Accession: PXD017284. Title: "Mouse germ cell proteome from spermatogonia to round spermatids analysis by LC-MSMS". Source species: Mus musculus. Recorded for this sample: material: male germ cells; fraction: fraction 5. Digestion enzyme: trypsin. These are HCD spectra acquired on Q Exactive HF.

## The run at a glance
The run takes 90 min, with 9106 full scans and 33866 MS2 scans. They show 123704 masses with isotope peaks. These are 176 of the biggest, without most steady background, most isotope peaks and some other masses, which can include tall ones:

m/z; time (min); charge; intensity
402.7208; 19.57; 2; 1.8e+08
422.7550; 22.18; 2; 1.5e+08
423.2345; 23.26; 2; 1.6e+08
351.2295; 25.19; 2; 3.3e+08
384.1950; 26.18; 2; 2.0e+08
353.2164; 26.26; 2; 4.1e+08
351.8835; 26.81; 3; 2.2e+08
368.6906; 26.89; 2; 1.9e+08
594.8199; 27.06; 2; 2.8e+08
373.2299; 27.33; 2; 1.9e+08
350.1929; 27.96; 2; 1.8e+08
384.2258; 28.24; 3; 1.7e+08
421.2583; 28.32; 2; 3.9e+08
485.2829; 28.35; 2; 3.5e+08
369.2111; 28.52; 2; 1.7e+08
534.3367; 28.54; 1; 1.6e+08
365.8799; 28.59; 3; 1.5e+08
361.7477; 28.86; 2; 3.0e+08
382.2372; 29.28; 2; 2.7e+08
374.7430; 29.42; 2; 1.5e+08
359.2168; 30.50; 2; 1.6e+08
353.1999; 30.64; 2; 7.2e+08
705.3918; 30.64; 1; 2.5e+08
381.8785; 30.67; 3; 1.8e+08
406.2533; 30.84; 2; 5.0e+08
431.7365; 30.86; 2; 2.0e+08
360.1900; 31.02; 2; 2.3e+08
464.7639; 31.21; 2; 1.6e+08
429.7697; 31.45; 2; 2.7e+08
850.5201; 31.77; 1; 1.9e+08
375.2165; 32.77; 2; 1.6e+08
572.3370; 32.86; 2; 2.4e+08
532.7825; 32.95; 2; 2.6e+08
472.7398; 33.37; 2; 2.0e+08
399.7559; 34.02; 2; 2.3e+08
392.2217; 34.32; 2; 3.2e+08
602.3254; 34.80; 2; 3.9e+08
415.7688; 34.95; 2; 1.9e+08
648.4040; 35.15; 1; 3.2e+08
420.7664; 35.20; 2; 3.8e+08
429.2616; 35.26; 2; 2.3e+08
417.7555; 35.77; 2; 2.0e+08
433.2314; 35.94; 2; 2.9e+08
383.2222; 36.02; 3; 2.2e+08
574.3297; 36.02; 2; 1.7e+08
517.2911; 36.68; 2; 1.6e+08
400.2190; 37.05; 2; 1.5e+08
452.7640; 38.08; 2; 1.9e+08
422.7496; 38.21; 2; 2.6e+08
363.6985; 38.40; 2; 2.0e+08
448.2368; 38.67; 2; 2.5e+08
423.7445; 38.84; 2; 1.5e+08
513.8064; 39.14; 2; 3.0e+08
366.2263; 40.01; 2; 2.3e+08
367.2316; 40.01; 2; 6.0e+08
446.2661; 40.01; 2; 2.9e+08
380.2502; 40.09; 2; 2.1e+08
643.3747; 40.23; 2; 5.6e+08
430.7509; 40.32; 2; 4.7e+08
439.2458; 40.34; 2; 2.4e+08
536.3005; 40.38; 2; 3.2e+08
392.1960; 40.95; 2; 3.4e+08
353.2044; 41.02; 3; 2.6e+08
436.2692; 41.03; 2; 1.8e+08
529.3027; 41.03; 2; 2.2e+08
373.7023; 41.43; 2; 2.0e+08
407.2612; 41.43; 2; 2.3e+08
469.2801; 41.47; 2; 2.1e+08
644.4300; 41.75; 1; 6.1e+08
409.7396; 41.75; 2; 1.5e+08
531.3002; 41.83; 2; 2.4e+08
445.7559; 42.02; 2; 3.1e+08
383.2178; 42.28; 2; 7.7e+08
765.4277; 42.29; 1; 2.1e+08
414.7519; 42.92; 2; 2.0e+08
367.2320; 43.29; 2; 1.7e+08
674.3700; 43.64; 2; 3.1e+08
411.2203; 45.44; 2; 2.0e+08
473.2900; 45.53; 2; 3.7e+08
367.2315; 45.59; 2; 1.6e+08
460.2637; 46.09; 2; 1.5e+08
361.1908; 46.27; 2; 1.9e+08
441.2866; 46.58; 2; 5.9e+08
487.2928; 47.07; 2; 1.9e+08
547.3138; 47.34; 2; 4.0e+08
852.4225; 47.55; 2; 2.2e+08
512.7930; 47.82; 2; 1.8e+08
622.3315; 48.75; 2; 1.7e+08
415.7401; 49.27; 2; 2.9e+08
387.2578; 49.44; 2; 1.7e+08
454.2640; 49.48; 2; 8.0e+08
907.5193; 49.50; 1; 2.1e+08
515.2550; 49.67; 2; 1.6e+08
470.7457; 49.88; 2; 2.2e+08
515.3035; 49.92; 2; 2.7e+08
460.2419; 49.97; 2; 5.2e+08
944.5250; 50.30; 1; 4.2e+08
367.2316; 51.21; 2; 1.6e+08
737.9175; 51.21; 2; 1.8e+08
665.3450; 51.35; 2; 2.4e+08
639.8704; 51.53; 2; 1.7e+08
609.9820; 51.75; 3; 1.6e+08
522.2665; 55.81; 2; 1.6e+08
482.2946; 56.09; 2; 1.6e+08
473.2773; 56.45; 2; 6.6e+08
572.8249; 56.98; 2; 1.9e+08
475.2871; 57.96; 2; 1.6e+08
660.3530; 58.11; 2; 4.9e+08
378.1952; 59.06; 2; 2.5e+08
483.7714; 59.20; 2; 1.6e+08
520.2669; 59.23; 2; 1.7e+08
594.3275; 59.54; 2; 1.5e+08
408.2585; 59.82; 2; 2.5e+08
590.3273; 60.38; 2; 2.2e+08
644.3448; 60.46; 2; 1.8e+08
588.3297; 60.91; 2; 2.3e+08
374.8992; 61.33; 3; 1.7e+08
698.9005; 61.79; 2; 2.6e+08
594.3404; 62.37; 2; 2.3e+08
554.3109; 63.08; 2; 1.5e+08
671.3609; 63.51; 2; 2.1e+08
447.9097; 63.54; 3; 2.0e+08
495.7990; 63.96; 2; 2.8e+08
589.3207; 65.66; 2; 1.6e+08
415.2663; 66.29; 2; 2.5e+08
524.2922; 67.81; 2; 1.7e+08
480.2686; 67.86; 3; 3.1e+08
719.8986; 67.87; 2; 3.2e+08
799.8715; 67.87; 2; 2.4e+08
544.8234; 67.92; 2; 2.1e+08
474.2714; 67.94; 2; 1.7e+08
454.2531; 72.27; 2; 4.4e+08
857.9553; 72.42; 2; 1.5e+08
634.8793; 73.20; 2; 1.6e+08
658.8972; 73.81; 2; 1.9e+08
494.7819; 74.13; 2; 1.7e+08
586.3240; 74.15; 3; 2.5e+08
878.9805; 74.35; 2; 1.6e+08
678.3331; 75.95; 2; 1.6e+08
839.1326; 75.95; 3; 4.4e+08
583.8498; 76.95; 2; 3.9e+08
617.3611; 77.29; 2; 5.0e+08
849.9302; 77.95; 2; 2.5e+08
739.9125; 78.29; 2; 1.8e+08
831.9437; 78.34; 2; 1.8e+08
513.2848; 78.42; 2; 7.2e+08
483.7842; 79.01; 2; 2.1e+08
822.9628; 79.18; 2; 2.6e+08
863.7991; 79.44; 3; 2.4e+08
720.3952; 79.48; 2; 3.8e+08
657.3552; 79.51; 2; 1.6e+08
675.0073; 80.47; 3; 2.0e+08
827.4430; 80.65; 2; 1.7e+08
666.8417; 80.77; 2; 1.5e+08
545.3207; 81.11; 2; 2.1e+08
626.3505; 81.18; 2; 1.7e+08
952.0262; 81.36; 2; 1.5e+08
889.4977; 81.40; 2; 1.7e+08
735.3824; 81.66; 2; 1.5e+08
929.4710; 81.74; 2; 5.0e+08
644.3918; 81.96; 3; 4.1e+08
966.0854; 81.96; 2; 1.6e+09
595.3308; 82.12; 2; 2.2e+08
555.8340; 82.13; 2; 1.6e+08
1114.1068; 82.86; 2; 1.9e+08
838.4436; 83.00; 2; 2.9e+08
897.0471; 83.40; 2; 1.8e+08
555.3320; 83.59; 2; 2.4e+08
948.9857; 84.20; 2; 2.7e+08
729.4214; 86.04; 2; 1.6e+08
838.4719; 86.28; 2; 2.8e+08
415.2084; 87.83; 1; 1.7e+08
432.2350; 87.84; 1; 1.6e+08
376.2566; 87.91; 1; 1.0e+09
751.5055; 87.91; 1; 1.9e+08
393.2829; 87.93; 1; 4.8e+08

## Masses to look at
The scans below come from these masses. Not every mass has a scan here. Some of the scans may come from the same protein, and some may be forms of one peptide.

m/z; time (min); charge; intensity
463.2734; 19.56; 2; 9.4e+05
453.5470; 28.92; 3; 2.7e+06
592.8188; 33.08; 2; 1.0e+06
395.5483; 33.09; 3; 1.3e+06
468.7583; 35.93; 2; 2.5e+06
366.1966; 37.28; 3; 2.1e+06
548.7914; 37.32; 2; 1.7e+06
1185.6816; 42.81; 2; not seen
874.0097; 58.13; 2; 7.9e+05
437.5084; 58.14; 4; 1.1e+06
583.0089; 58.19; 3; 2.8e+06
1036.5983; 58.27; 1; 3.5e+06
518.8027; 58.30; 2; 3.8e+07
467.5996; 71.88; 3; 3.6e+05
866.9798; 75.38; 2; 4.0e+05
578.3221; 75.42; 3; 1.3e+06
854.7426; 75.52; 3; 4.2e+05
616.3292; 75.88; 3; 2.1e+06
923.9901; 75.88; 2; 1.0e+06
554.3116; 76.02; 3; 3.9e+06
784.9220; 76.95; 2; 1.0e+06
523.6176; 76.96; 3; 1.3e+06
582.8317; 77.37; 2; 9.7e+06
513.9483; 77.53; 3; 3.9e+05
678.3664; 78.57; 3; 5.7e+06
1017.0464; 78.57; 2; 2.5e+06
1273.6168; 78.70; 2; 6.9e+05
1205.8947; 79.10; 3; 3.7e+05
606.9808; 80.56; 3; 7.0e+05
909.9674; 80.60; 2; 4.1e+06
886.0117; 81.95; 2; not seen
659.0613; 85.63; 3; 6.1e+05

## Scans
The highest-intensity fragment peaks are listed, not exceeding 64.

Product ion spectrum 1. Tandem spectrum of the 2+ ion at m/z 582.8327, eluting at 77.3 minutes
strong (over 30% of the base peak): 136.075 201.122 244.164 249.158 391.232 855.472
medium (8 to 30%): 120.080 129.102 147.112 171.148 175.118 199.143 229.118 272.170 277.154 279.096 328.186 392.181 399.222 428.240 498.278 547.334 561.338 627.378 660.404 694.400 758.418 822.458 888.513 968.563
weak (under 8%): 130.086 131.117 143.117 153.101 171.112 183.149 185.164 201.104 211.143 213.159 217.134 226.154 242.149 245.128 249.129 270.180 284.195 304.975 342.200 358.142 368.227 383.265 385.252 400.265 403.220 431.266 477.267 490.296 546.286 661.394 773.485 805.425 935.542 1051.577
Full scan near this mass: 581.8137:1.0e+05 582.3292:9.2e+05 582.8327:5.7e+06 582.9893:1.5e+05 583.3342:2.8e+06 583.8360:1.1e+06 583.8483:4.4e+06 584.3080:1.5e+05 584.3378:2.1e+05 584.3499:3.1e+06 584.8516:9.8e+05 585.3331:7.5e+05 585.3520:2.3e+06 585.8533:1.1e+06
Peak identities:
120.080  imm(F)
129.102  y1-H2O
130.086  y1-NH3
136.075  imm(Y)
143.117  int(VA-CO)
147.112  y1
171.112  int(VA)
185.164  int(IV-CO)
201.122  int(DI-CO)
213.159  int(IV)
217.134  int(FP-CO)
226.154  y2-H2O
229.118  int(DI)
244.164  y2
245.128  int(FP)
249.158  a2
270.180  int(VAV)
277.154  b2
279.096  int(YD)
284.195  int(IVA)
328.186  int(DIV)
383.265  int(IVAV)
391.232  y3
392.181  b3
399.222  int(DIVA)
490.296  y4
561.338  y5
660.404  y6
773.485  y7
888.513  y8
1051.577  y9
Potential peptides: {"LYDIVAVFPK": "99%"}

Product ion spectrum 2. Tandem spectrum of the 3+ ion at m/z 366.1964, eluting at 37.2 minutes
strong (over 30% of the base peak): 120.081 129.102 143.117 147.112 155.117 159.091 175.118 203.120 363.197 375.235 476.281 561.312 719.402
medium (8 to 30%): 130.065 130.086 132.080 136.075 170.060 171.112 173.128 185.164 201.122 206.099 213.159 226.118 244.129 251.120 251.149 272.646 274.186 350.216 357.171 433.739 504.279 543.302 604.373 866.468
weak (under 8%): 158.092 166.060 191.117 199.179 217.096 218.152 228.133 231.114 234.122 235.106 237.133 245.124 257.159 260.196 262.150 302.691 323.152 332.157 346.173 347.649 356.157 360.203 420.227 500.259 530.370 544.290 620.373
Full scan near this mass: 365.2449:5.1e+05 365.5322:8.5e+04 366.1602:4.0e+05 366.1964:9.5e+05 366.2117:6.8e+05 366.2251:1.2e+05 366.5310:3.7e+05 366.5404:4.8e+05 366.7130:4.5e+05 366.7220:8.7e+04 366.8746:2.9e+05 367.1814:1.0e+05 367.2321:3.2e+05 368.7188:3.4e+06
Peak identities:
120.081  imm(F)
158.092  y1-NH3
175.118  y1
203.120  a2
231.114  b2
245.124  y2-NH3
262.150  y2
302.691  y5(2+)
346.173  y3-NH3
360.203  y6(2+)
363.197  y3
433.739  y7(2+)
476.281  y4
504.279  int(FDKI)
604.373  y5
719.402  y6
866.468  y7
Potential peptides: {"VMFDKITSR": "99%"}

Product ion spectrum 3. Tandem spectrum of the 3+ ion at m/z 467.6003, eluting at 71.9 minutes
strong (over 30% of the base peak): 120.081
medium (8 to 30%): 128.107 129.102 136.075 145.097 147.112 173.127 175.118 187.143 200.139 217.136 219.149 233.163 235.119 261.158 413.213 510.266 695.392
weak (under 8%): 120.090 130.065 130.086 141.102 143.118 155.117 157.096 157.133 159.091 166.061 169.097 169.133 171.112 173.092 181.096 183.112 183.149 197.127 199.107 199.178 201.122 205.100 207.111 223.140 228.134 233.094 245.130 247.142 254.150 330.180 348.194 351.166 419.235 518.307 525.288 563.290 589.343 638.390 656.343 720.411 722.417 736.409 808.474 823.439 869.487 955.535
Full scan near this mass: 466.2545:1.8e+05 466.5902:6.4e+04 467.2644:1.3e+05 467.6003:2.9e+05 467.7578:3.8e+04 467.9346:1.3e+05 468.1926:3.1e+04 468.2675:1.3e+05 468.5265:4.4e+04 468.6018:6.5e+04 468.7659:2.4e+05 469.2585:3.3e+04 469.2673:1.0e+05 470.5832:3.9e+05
Peak identities:
120.081  imm(F)
129.102  y1-H2O
130.086  y1-NH3
147.112  y1
207.111  y3(2+)
219.149  a2
247.142  b2
330.180  b3-H2O
348.194  b3
413.213  y3
510.266  y4
518.307  y9-H2O(2+)
722.417  y6
869.487  y7
Potential peptides: {"FVTAIFVLPHEK": "99%"}

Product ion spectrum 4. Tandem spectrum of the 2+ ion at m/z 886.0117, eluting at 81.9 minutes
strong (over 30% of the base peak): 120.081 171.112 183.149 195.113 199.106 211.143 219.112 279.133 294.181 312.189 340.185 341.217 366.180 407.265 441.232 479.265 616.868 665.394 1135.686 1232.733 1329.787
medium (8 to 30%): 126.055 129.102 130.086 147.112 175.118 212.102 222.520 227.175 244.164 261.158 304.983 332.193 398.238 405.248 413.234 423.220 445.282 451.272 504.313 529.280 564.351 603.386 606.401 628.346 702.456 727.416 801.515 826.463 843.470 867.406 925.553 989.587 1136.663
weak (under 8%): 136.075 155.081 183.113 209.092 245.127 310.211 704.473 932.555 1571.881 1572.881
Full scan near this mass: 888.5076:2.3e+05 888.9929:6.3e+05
Peak identities: none
Potential peptides: unknown
Seems to contain ions of: TPLEPPPIVVVVMGPPK [z=2] - y1 147.112, b2 199.106, y2 244.164, y3 341.217, y4 398.238, b4 441.232, y5 529.280, y6 628.346, y7 727.416, y9 925.553, y11 1135.686

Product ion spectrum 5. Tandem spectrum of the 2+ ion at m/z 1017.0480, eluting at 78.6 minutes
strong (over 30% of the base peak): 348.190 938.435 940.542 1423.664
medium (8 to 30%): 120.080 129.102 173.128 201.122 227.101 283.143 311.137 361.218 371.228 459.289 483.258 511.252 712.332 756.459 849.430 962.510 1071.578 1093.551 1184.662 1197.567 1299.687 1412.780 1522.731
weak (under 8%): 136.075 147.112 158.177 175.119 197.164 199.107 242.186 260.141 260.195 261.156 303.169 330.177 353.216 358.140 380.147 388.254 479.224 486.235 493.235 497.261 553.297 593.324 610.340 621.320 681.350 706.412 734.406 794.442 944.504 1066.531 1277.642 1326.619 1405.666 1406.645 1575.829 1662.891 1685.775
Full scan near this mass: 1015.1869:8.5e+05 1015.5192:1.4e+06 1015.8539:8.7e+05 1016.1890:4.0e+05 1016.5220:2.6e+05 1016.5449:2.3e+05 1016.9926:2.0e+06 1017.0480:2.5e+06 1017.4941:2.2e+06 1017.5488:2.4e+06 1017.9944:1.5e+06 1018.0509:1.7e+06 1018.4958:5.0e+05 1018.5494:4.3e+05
Peak identities:
129.102  y1-H2O
136.075  imm(Y)
147.112  y1
242.186  b2
260.195  y2
353.216  b3-H2O
371.228  b3
388.254  y3
459.289  y4
553.297  int(PSPSLA)
593.324  a5
621.320  b5
706.412  a6
734.406  b6
756.459  y7
849.430  b7
940.542  y9
944.504  b8-H2O
962.510  b8
1071.578  y10
1093.551  b9
1184.662  y11
1277.642  b11
1299.687  y12
1412.780  y13
1575.829  y14
1662.891  y15
Potential peptides: {"KLESYLDLMPSPSLAQLK": "99%"}

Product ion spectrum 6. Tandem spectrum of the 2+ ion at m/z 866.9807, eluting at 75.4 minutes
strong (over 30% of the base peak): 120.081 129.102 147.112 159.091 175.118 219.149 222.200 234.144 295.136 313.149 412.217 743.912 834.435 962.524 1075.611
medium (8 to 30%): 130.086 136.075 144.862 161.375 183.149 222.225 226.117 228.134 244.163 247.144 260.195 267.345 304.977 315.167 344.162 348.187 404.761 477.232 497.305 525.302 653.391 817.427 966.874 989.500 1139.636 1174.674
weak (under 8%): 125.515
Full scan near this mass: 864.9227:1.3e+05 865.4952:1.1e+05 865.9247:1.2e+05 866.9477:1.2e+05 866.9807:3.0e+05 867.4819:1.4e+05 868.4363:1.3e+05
Peak identities:
120.081  imm(F)
129.102  y1-H2O
130.086  y1-NH3
147.112  y1
219.149  a2
228.134  int(QV)
234.144  y2
247.144  b2
313.149  int(PSQ)
315.167  int(SQV)
348.187  y3
412.217  int(PSQV)
477.232  y4
525.302  int(PSQVL)
653.391  int(PSQVLK)
743.912  y13(2+)
834.435  y7
962.524  y8
1075.611  y9
1174.674  y10
Potential peptides: {"VFPSQVLKPFLENSK": "99%"}

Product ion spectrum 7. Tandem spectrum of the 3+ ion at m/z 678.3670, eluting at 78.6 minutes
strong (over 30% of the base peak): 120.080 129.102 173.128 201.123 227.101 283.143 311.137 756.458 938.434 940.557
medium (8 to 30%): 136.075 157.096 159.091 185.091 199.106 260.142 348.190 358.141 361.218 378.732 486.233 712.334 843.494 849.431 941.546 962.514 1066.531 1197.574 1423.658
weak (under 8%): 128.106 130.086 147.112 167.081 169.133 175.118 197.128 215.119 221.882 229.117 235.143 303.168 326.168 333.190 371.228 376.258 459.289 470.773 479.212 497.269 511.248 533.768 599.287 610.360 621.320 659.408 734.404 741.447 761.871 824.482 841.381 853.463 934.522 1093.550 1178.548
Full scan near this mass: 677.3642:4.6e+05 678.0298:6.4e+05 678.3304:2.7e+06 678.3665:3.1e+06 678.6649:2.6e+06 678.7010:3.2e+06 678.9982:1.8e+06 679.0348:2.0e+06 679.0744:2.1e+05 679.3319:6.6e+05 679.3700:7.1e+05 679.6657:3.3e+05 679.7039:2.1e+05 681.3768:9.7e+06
The same neutral mass as scan 5, at another charge and at about the same time. Recurring here: scan 5's b5, b6, b7, b8, b9, y1, y4 and y7.
Peak identities:
129.102  y1-H2O
130.086  y1-NH3
136.075  imm(Y)
147.112  y1
371.228  b3
378.732  y7(2+)
459.289  y4
470.773  y9(2+)
479.212  int(SYLD)
497.269  int(PSLAQ)
621.320  b5
659.408  y6
734.404  b6
756.458  y7
843.494  y8
849.431  b7
934.522  a8
962.514  b8
1093.550  b9
Potential peptides: {"KLESYLDLMPSPSLAQLK": "99%"}
Probable co-eluting peptide: SIFYVPEMKPSMFDVSR [z=3] - y1 175.118, b2 201.123, b3 348.190, y3 361.218, y7 841.381, y8 938.434, y9 1066.531, y10 1197.574, y12 1423.658

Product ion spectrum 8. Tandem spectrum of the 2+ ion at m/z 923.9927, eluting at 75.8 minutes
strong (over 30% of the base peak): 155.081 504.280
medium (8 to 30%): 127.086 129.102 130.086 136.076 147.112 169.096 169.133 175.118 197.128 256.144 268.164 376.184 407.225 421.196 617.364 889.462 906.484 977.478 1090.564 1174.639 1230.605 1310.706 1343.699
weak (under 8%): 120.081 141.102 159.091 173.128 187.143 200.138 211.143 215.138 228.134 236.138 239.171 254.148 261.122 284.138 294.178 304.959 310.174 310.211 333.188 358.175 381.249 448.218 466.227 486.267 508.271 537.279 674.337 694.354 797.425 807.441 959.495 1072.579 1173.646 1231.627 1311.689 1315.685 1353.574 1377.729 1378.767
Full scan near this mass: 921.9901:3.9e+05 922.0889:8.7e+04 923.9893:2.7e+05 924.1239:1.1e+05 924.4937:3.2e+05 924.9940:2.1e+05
Peak identities:
127.086  a2
129.102  y1-H2O
130.086  y1-NH3
136.076  imm(Y)
147.112  y1
155.081  b2
159.091  imm(W)
169.133  int(PV-CO)
187.143  int(TI-CO)
197.128  int(PV)
200.138  int(IN-CO)
211.143  int(LP)
215.138  int(TI)
228.134  int(IN)
236.138  b3-H2O
254.148  b3
256.144  int(PW-CO)
261.122  int(PY)
284.138  int(PW)
294.178  int(PVP)
310.174  y2
333.188  b4-H2O
358.175  int(PPY)
407.225  y3
421.196  int(PWH)
486.267  y4-H2O
504.280  y4
537.279  b5
617.364  y5
674.337  b6
797.425  y13(2+)
1173.646  y10
1230.605  b11
1310.706  y11
1343.699  b12
Potential peptides: {"GPVPWHTINLDLPPYK": "99%"}

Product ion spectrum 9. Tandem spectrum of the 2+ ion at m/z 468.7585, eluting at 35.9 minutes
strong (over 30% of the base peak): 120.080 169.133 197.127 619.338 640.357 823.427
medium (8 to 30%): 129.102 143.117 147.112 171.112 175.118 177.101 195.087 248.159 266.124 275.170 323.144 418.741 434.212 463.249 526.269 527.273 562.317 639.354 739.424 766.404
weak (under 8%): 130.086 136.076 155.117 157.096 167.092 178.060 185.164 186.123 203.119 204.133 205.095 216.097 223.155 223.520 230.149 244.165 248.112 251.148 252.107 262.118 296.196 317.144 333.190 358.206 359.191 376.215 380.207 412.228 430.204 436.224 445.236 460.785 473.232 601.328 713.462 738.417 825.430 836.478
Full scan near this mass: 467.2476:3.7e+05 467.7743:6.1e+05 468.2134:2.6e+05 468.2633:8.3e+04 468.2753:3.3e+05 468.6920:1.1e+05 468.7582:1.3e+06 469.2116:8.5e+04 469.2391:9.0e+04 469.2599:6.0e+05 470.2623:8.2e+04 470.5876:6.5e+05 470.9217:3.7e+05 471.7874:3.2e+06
Peak identities:
120.080  imm(F)
129.102  y1-H2O
130.086  y1-NH3
143.117  a2
147.112  y1
157.096  int(GV)
171.112  b2
177.101  int(GF-CO)
205.095  int(GF)
216.097  int(SQ)
230.149  y2-H2O
248.159  y2
262.118  int(GFG)
317.144  int(SQT)
358.206  y3-H2O
359.191  y3-NH3
376.215  y3
445.236  y4-H2O
463.249  y4
562.317  y5
601.328  y6-H2O
619.338  y6
766.404  y7
823.427  y8
Potential peptides: {"LGFGVSQTK": "99%"}

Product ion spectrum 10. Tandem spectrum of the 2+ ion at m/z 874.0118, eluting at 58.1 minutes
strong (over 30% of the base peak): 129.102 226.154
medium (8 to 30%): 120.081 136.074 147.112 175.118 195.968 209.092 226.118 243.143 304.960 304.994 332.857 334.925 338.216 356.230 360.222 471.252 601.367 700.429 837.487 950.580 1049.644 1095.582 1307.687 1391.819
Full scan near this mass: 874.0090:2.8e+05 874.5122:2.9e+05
Peak identities:
129.102  y1-H2O
147.112  y1
226.118  b2-NH3
243.143  b2
338.216  b3-H2O
356.230  b3
360.222  y3
471.252  b4
601.367  y6
700.429  y7
837.487  y8
950.580  y9
1049.644  y10
1391.819  y13
Potential peptides: {"NKLDQVVIHVGALNVK": "99%"}

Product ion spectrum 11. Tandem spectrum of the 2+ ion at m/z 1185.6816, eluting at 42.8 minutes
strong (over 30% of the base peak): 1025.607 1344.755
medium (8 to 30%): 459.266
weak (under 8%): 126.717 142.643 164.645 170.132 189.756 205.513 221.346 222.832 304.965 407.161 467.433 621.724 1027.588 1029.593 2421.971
Peak identities: none
Potential peptides: not identified

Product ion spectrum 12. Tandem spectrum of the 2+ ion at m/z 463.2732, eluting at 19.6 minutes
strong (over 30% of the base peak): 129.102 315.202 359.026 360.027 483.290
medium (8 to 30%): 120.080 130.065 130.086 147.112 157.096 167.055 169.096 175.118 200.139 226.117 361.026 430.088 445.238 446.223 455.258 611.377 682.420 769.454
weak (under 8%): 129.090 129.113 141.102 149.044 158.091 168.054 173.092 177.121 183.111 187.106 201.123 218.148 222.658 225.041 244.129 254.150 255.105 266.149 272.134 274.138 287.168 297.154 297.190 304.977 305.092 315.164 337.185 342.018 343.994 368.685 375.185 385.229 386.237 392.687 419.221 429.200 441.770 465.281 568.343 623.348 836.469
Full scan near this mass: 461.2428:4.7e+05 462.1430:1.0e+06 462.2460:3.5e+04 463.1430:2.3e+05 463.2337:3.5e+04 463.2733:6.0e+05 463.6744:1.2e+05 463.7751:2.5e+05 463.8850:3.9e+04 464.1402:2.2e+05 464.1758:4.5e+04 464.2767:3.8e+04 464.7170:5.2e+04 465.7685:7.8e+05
Peak identities:
129.102  a1
130.086  y1-NH3
141.102  int(PA-CO)
147.112  y1
157.096  b1
169.096  int(PA)
200.139  y2-H2O
201.123  y2-NH3
218.148  y2
226.117  b2-H2O
244.129  b2
266.149  int(PAP)
287.168  a3
297.154  b3-H2O
297.190  y3-H2O
315.164  b3
315.202  y3
337.185  int(PAPA)
385.229  y8(2+)
386.237  y4
483.290  y5
682.420  y7
769.454  y8
Potential peptides: {"[Carbamyl]-LSAKPAPAK": "90%"}

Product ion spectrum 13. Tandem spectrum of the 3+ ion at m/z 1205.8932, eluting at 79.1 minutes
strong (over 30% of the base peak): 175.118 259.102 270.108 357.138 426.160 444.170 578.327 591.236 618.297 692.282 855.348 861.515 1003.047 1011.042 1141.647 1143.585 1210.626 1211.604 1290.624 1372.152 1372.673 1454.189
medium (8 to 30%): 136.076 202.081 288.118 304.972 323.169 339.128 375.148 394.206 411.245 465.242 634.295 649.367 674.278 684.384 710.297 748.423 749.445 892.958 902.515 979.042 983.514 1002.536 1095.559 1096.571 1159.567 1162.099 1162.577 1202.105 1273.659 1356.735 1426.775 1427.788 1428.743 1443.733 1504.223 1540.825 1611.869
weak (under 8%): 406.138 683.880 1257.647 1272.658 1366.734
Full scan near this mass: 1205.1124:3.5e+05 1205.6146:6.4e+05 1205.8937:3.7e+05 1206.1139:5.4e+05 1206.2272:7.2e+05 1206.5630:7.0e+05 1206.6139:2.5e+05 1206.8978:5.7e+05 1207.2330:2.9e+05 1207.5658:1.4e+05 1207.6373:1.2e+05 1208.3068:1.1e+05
Peak identities:
136.076  imm(Y)
175.118  y1
270.108  b3-H2O
288.118  b3
357.138  b4-H2O
375.148  b4
411.245  y3
444.170  b5-H2O
591.236  b6-H2O
683.880  y11(2+)
684.384  y11(2+)+i
692.282  b7-H2O
710.297  b7
855.348  b8-H2O
1162.099  y20(2+)
1202.105  y21-NH3(2+)
1210.626  y21(2+)
1290.624  y22(2+)
1366.734  y11
1372.152  y23(2+)
1504.223  y25(2+)
Potential peptides: {"[Acetyl]-ASSSSFTYYC[Carbamidomethyl]PPSSSPVWSEPLYSLRPEHVR": "90%"}

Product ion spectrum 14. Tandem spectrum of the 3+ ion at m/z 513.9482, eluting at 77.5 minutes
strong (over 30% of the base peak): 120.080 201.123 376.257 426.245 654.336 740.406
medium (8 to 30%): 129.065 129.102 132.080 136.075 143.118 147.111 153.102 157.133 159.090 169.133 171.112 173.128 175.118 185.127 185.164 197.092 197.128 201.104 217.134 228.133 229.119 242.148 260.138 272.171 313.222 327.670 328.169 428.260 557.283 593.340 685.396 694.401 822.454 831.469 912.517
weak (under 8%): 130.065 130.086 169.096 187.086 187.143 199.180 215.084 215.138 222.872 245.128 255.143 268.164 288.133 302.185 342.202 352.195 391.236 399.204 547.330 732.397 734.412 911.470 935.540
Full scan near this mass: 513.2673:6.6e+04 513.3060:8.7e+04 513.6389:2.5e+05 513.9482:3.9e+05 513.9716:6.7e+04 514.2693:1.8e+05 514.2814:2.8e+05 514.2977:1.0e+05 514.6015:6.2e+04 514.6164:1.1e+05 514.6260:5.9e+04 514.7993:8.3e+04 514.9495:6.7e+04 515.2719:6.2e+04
Peak identities:
157.133  a2
175.118  y1
185.127  b2
255.143  y2-NH3
268.164  int(GIP)
272.171  y2
327.670  y6(2+)
352.195  y3-NH3
399.204  b4-H2O
426.245  y4
557.283  y5
654.336  y6
911.470  y9
Potential peptides: {"AIMTLVSGIPMGPPR": "99%"}

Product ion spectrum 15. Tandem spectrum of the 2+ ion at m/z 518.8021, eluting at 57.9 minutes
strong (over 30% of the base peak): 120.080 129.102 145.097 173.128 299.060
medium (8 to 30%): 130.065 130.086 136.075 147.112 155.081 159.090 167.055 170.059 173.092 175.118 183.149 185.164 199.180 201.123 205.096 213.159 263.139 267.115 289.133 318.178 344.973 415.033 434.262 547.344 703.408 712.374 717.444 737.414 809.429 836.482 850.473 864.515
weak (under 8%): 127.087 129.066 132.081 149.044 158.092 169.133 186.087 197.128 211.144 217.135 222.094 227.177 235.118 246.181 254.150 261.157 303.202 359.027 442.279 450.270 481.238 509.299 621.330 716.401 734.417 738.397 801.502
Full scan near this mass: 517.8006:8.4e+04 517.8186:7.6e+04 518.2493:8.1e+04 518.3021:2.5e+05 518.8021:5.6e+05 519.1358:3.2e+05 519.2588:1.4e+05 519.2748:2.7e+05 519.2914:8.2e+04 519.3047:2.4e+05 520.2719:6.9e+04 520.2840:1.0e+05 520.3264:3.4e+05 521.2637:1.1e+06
Peak identities:
120.080  imm(F)
129.102  y1-H2O
130.086  y1-NH3
145.097  a2
147.112  y1
155.081  b2-H2O
173.092  b2
246.181  y2
318.178  int(FGI)
434.262  y4
547.344  y5
717.444  y7
864.515  y8
Potential peptides: {"TAFGIISTVK": "90%"}

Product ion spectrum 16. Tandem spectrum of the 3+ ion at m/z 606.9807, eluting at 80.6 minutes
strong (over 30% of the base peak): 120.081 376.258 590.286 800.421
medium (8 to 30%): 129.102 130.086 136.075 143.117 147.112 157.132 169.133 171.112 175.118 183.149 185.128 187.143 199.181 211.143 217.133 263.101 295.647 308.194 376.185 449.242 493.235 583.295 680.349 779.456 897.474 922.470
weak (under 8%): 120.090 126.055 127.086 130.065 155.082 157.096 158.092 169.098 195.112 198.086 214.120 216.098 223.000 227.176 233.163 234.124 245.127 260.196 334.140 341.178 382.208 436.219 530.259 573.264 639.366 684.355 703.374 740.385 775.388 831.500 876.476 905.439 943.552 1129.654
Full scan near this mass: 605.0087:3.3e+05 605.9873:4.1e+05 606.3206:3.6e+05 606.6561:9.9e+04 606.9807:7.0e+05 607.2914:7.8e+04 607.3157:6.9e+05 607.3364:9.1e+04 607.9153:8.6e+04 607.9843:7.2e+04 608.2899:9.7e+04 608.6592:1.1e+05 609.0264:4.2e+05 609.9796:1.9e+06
Peak identities:
120.081  imm(F)
127.086  int(PG-CO)
155.082  int(PG)
157.132  int(LA-CO)
158.092  y1-NH3
175.118  y1
183.149  int(PL-CO)
185.128  int(LA)
195.112  int(PP)
198.086  int(TN-H2O)
199.181  int(LL-CO)
211.143  int(PL)
216.098  int(TN)
227.176  int(LL)
245.127  y2-NH3
263.101  b2
295.647  y6(2+)
308.194  int(PPL)
376.185  b3
449.242  y9(2+)
493.235  y5
573.264  y6-NH3
590.286  y6
703.374  y7
775.388  b7
800.421  y8
897.474  y9
905.439  b8-NH3
922.470  b8
Potential peptides: {"FDLLATNFPPLPGSSSR": "99%"}

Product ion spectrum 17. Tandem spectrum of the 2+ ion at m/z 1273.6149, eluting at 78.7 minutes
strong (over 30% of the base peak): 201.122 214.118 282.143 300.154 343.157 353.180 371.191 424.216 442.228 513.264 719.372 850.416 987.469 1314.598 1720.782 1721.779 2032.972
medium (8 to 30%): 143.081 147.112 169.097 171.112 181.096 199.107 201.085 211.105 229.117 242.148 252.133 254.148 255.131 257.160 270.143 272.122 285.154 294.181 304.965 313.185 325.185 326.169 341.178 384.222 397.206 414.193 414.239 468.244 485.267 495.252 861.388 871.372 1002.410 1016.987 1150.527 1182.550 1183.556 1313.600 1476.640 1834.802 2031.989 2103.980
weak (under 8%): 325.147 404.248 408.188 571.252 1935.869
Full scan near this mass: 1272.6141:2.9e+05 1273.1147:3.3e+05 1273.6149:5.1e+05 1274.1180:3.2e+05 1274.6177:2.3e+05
Peak identities:
143.081  int(AA)
147.112  y1
169.097  int(AP)
171.112  int(VA)
181.096  int(PT-H2O)
199.107  int(PT)
201.122  a2
211.105  b2-H2O
214.118  int(AAA)
229.117  b2
242.148  int(VAA)
252.133  int(APT-H2O)
270.143  int(APT)
282.143  b3-H2O
285.154  int(AAAA)
300.154  b3
313.185  int(VAAA)
341.178  int(AAPT)
353.180  b4-H2O
371.191  b4
404.248  y4
408.188  int(PFY)
424.216  b5-H2O
442.228  b5
485.267  a6
495.252  b6-H2O
513.264  b6
571.252  int(PFYY)
719.372  y7
850.416  y8
871.372  int(PFYYYH)
987.469  y9
1150.527  y10
1313.600  y11
1314.598  y11+i
1720.782  y14
1721.779  y14+i
Potential peptides: {"EVAAAAPTLPFYYYHMPSMTGVK selected as M+2": "99%"}

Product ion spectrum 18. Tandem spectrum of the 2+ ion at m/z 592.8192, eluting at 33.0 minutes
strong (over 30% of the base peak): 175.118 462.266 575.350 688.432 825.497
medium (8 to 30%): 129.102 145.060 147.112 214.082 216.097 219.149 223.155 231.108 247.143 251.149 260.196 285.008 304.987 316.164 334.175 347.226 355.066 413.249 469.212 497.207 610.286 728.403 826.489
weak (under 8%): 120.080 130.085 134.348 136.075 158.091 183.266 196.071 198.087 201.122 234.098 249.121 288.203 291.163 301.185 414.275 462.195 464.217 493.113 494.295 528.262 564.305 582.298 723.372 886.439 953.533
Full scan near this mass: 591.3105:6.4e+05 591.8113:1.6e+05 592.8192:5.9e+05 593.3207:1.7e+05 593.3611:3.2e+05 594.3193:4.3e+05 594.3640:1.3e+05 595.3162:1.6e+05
Peak identities:
145.060  b2
158.091  y1-NH3
175.118  y1
198.087  int(SQ-H2O)
201.122  int(LS)
214.082  b3-H2O
216.097  int(SQ)
223.155  int(HI-CO)
251.149  int(HI)
288.203  y2
413.249  y7(2+)
462.266  y4
469.212  a5
497.207  b5
564.305  y10(2+)
575.350  y5
582.298  a6
610.286  b6
688.432  y6
723.372  b7
825.497  y7
Potential peptides: {"GSSQHILSSLR": "99%"}

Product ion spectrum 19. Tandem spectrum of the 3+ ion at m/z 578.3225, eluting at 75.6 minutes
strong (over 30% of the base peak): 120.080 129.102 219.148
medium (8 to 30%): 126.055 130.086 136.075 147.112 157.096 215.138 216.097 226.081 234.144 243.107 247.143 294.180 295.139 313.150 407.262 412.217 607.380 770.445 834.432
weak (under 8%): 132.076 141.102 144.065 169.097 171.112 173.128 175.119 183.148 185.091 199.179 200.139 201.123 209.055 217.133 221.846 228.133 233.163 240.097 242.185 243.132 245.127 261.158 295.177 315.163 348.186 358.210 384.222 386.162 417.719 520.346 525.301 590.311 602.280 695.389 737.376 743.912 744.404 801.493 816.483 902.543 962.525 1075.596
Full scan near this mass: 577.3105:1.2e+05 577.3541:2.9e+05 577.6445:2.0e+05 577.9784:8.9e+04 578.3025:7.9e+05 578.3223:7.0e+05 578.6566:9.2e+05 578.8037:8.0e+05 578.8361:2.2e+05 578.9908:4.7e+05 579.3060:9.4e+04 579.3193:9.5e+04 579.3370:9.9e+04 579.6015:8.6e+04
Same neutral mass as scan 6, in a different charge state and at about the same time. Recurring here: that scan's b2, y1, y2, y3, y7, y8 and y13(2+).
Peak identities:
120.080  imm(F)
129.102  y1-H2O
130.086  y1-NH3
147.112  y1
157.096  int(PS-CO)
185.091  int(PS)
200.139  int(QV-CO)
215.138  int(LE-CO)
216.097  int(SQ)
217.133  int(FP-CO)
219.148  a2
228.133  int(QV)
233.163  int(FL-CO)
234.144  y2
242.185  int(LK)
243.132  int(LE)
245.127  int(FP)
247.143  b2
261.158  int(FL)
295.139  int(PSQ-H2O)
313.150  int(PSQ)
315.163  int(SQV)
348.186  y3
358.210  int(PFL)
412.217  int(PSQV)
417.719  y7(2+)
525.301  int(PSQVL)
590.311  y5
695.389  y12(2+)
737.376  y6
743.912  y13(2+)
834.432  y7
962.525  y8
Potential peptides: {"VFPSQVLKPFLENSK": "99%"}

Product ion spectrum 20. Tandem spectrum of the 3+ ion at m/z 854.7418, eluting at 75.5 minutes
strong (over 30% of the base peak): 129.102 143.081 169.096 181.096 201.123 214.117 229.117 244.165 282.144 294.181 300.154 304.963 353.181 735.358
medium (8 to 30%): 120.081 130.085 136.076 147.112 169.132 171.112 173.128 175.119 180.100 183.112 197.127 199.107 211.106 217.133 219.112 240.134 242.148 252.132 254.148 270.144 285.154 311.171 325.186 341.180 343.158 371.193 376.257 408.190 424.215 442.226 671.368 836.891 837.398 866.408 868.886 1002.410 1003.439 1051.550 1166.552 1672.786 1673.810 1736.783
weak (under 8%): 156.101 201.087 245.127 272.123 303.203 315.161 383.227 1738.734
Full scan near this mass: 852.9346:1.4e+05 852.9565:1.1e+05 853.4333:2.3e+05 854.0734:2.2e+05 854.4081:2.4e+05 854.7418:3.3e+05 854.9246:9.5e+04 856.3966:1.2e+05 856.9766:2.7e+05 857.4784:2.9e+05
Peak identities:
120.081  imm(F)
129.102  y1-H2O
130.085  y1-NH3
136.076  imm(Y)
147.112  y1
201.123  a2
211.106  b2-H2O
214.117  int(AAA)
229.117  b2
240.134  int(AAP)
242.148  int(VAA)
252.132  int(APT-H2O)
270.144  int(APT)
282.144  b3-H2O
285.154  int(AAAA)
300.154  b3
303.203  y3
311.171  int(AAAP)
341.180  int(AAPT)
353.181  b4-H2O
371.193  b4
383.227  int(APTL)
408.190  int(PFY)
424.215  b5-H2O
442.226  b5
671.368  y7-CH4SO
735.358  y7
836.891  y14-CH4SO(2+)
837.398  y14-CH4SO(2+)+i
866.408  y8
868.886  y14(2+)
1166.552  y10
1672.786  y14-CH4SO
1736.783  y14
Potential peptides: {"EVAAAAPTLPFYYYHMPSM[Oxidation]TGVK selected as M+2": "85%"}

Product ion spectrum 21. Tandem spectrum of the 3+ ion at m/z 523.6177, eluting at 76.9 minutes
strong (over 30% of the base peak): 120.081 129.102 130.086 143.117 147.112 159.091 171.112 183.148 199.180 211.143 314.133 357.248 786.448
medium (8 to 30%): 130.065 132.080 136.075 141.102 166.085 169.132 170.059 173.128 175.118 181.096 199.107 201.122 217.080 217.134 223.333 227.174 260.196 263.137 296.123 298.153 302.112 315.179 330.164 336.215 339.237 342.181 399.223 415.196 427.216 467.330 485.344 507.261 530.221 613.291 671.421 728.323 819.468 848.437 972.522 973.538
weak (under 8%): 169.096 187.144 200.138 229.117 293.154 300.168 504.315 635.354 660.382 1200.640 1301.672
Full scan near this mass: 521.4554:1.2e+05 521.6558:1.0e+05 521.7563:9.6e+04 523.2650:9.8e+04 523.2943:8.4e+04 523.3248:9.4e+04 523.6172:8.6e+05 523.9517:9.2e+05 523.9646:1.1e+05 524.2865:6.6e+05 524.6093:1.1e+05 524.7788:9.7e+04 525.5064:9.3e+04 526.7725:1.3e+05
Peak identities:
129.102  y1-H2O
130.086  y1-NH3
143.117  a2
147.112  y1
159.091  imm(W)
171.112  b2
260.196  y2
296.123  int(PTD-H2O)
314.133  int(PTD)
330.164  int(TDL)
336.215  y5(2+)
339.237  y3-H2O
357.248  y3
415.196  int(DLW)
427.216  int(PTDL)
467.330  y4-H2O
485.344  y4
530.221  int(DLWD)
613.291  int(PTDLW)
671.421  y5
728.323  int(PTDLWD)
786.448  y6
972.522  y7
1200.640  y9
1301.672  y10
Potential peptides: {"VAPTDLWDWKPLK": "99%"}

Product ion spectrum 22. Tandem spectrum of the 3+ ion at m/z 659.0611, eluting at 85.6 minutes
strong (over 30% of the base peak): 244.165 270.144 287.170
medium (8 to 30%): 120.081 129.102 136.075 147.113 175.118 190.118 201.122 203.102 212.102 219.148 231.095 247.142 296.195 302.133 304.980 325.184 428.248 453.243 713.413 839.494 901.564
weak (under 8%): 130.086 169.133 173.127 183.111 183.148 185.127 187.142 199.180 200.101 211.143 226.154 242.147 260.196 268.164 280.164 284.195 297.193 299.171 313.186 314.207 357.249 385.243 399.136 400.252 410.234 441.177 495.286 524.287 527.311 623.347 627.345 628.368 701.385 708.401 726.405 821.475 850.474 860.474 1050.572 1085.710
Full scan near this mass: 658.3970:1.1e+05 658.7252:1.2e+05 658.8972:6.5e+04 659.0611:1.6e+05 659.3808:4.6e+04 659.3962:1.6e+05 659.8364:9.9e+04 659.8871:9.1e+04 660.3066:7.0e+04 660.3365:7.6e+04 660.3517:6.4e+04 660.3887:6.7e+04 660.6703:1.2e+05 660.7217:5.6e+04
Peak identities: none
Potential peptides: no peptide assigned

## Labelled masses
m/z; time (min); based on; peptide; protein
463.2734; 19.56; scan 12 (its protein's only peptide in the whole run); [Carbamyl]-LSAKPAPAK; Hmgn1 (rests on one peptide)
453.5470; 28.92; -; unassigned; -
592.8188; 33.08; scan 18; GSSQHILSSLR; Nisch
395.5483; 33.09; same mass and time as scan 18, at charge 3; GSSQHILSSLR; Nisch
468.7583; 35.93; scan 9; LGFGVSQTK; Npl
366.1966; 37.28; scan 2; VMFDKITSR; Rrm1
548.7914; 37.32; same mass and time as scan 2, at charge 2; VMFDKITSR; Rrm1
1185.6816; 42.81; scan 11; unassigned; -
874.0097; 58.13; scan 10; NKLDQVVIHVGALNVK; Npl
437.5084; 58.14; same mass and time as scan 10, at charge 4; NKLDQVVIHVGALNVK; Npl
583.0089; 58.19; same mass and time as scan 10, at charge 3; NKLDQVVIHVGALNVK; Npl
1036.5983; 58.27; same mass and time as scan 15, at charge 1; TAFGIISTVK; Rpp30
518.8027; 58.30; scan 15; TAFGIISTVK; Rpp30
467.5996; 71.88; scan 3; FVTAIFVLPHEK; Nisch
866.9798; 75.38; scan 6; VFPSQVLKPFLENSK; Mrpl10
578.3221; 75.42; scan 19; VFPSQVLKPFLENSK; Mrpl10
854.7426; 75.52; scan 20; EVAAAAPTLPFYYYHMPSM[Oxidation]TGVK selected as M+2; Npl
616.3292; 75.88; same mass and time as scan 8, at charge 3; GPVPWHTINLDLPPYK; Asah1
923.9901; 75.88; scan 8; GPVPWHTINLDLPPYK; Asah1
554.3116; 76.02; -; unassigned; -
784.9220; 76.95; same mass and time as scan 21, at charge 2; VAPTDLWDWKPLK; Rrm1
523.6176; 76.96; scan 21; VAPTDLWDWKPLK; Rrm1
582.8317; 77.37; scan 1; LYDIVAVFPK; Rpp30
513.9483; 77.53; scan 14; AIMTLVSGIPMGPPR; Npl
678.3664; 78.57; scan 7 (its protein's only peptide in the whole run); KLESYLDLMPSPSLAQLK; Haus1 (rests on one peptide)
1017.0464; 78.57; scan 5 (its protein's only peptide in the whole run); KLESYLDLMPSPSLAQLK; Haus1 (rests on one peptide)
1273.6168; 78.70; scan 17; EVAAAAPTLPFYYYHMPSMTGVK selected as M+2; Npl
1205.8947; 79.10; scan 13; [Acetyl]-ASSSSFTYYC[Carbamidomethyl]PPSSSPVWSEPLYSLRPEHVR; Fntb
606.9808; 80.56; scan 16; FDLLATNFPPLPGSSSR; Larp4
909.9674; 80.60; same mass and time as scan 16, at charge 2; FDLLATNFPPLPGSSSR; Larp4
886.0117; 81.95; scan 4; unassigned; -
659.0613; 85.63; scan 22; unassigned; -

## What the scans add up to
- Scans 1 and 15: 2 peptides of Ribonuclease P protein subunit p30 (Rpp30, O88796). These scans cover residues 99-108 and 237-246 of its 268 residues.
- Scans 2 and 21: 2 peptides of Ribonucleoside-diphosphate reductase large subunit (Rrm1, P07742). These scans cover residues 13-21 and 573-585 of its 792 residues.
- Scans 3 and 18: 2 peptides of Nischarin (Nisch, Q80TM9). These scans cover residues 748-758 and 980-991 of its 1593 residues.
- Scans 9, 10, 14, 17 and 20: 4 peptides of N-acetylneuraminate lyase (Npl, Q9DCJ9). These scans cover residues 76-91, 130-152 and 259-282 of its 320 residues.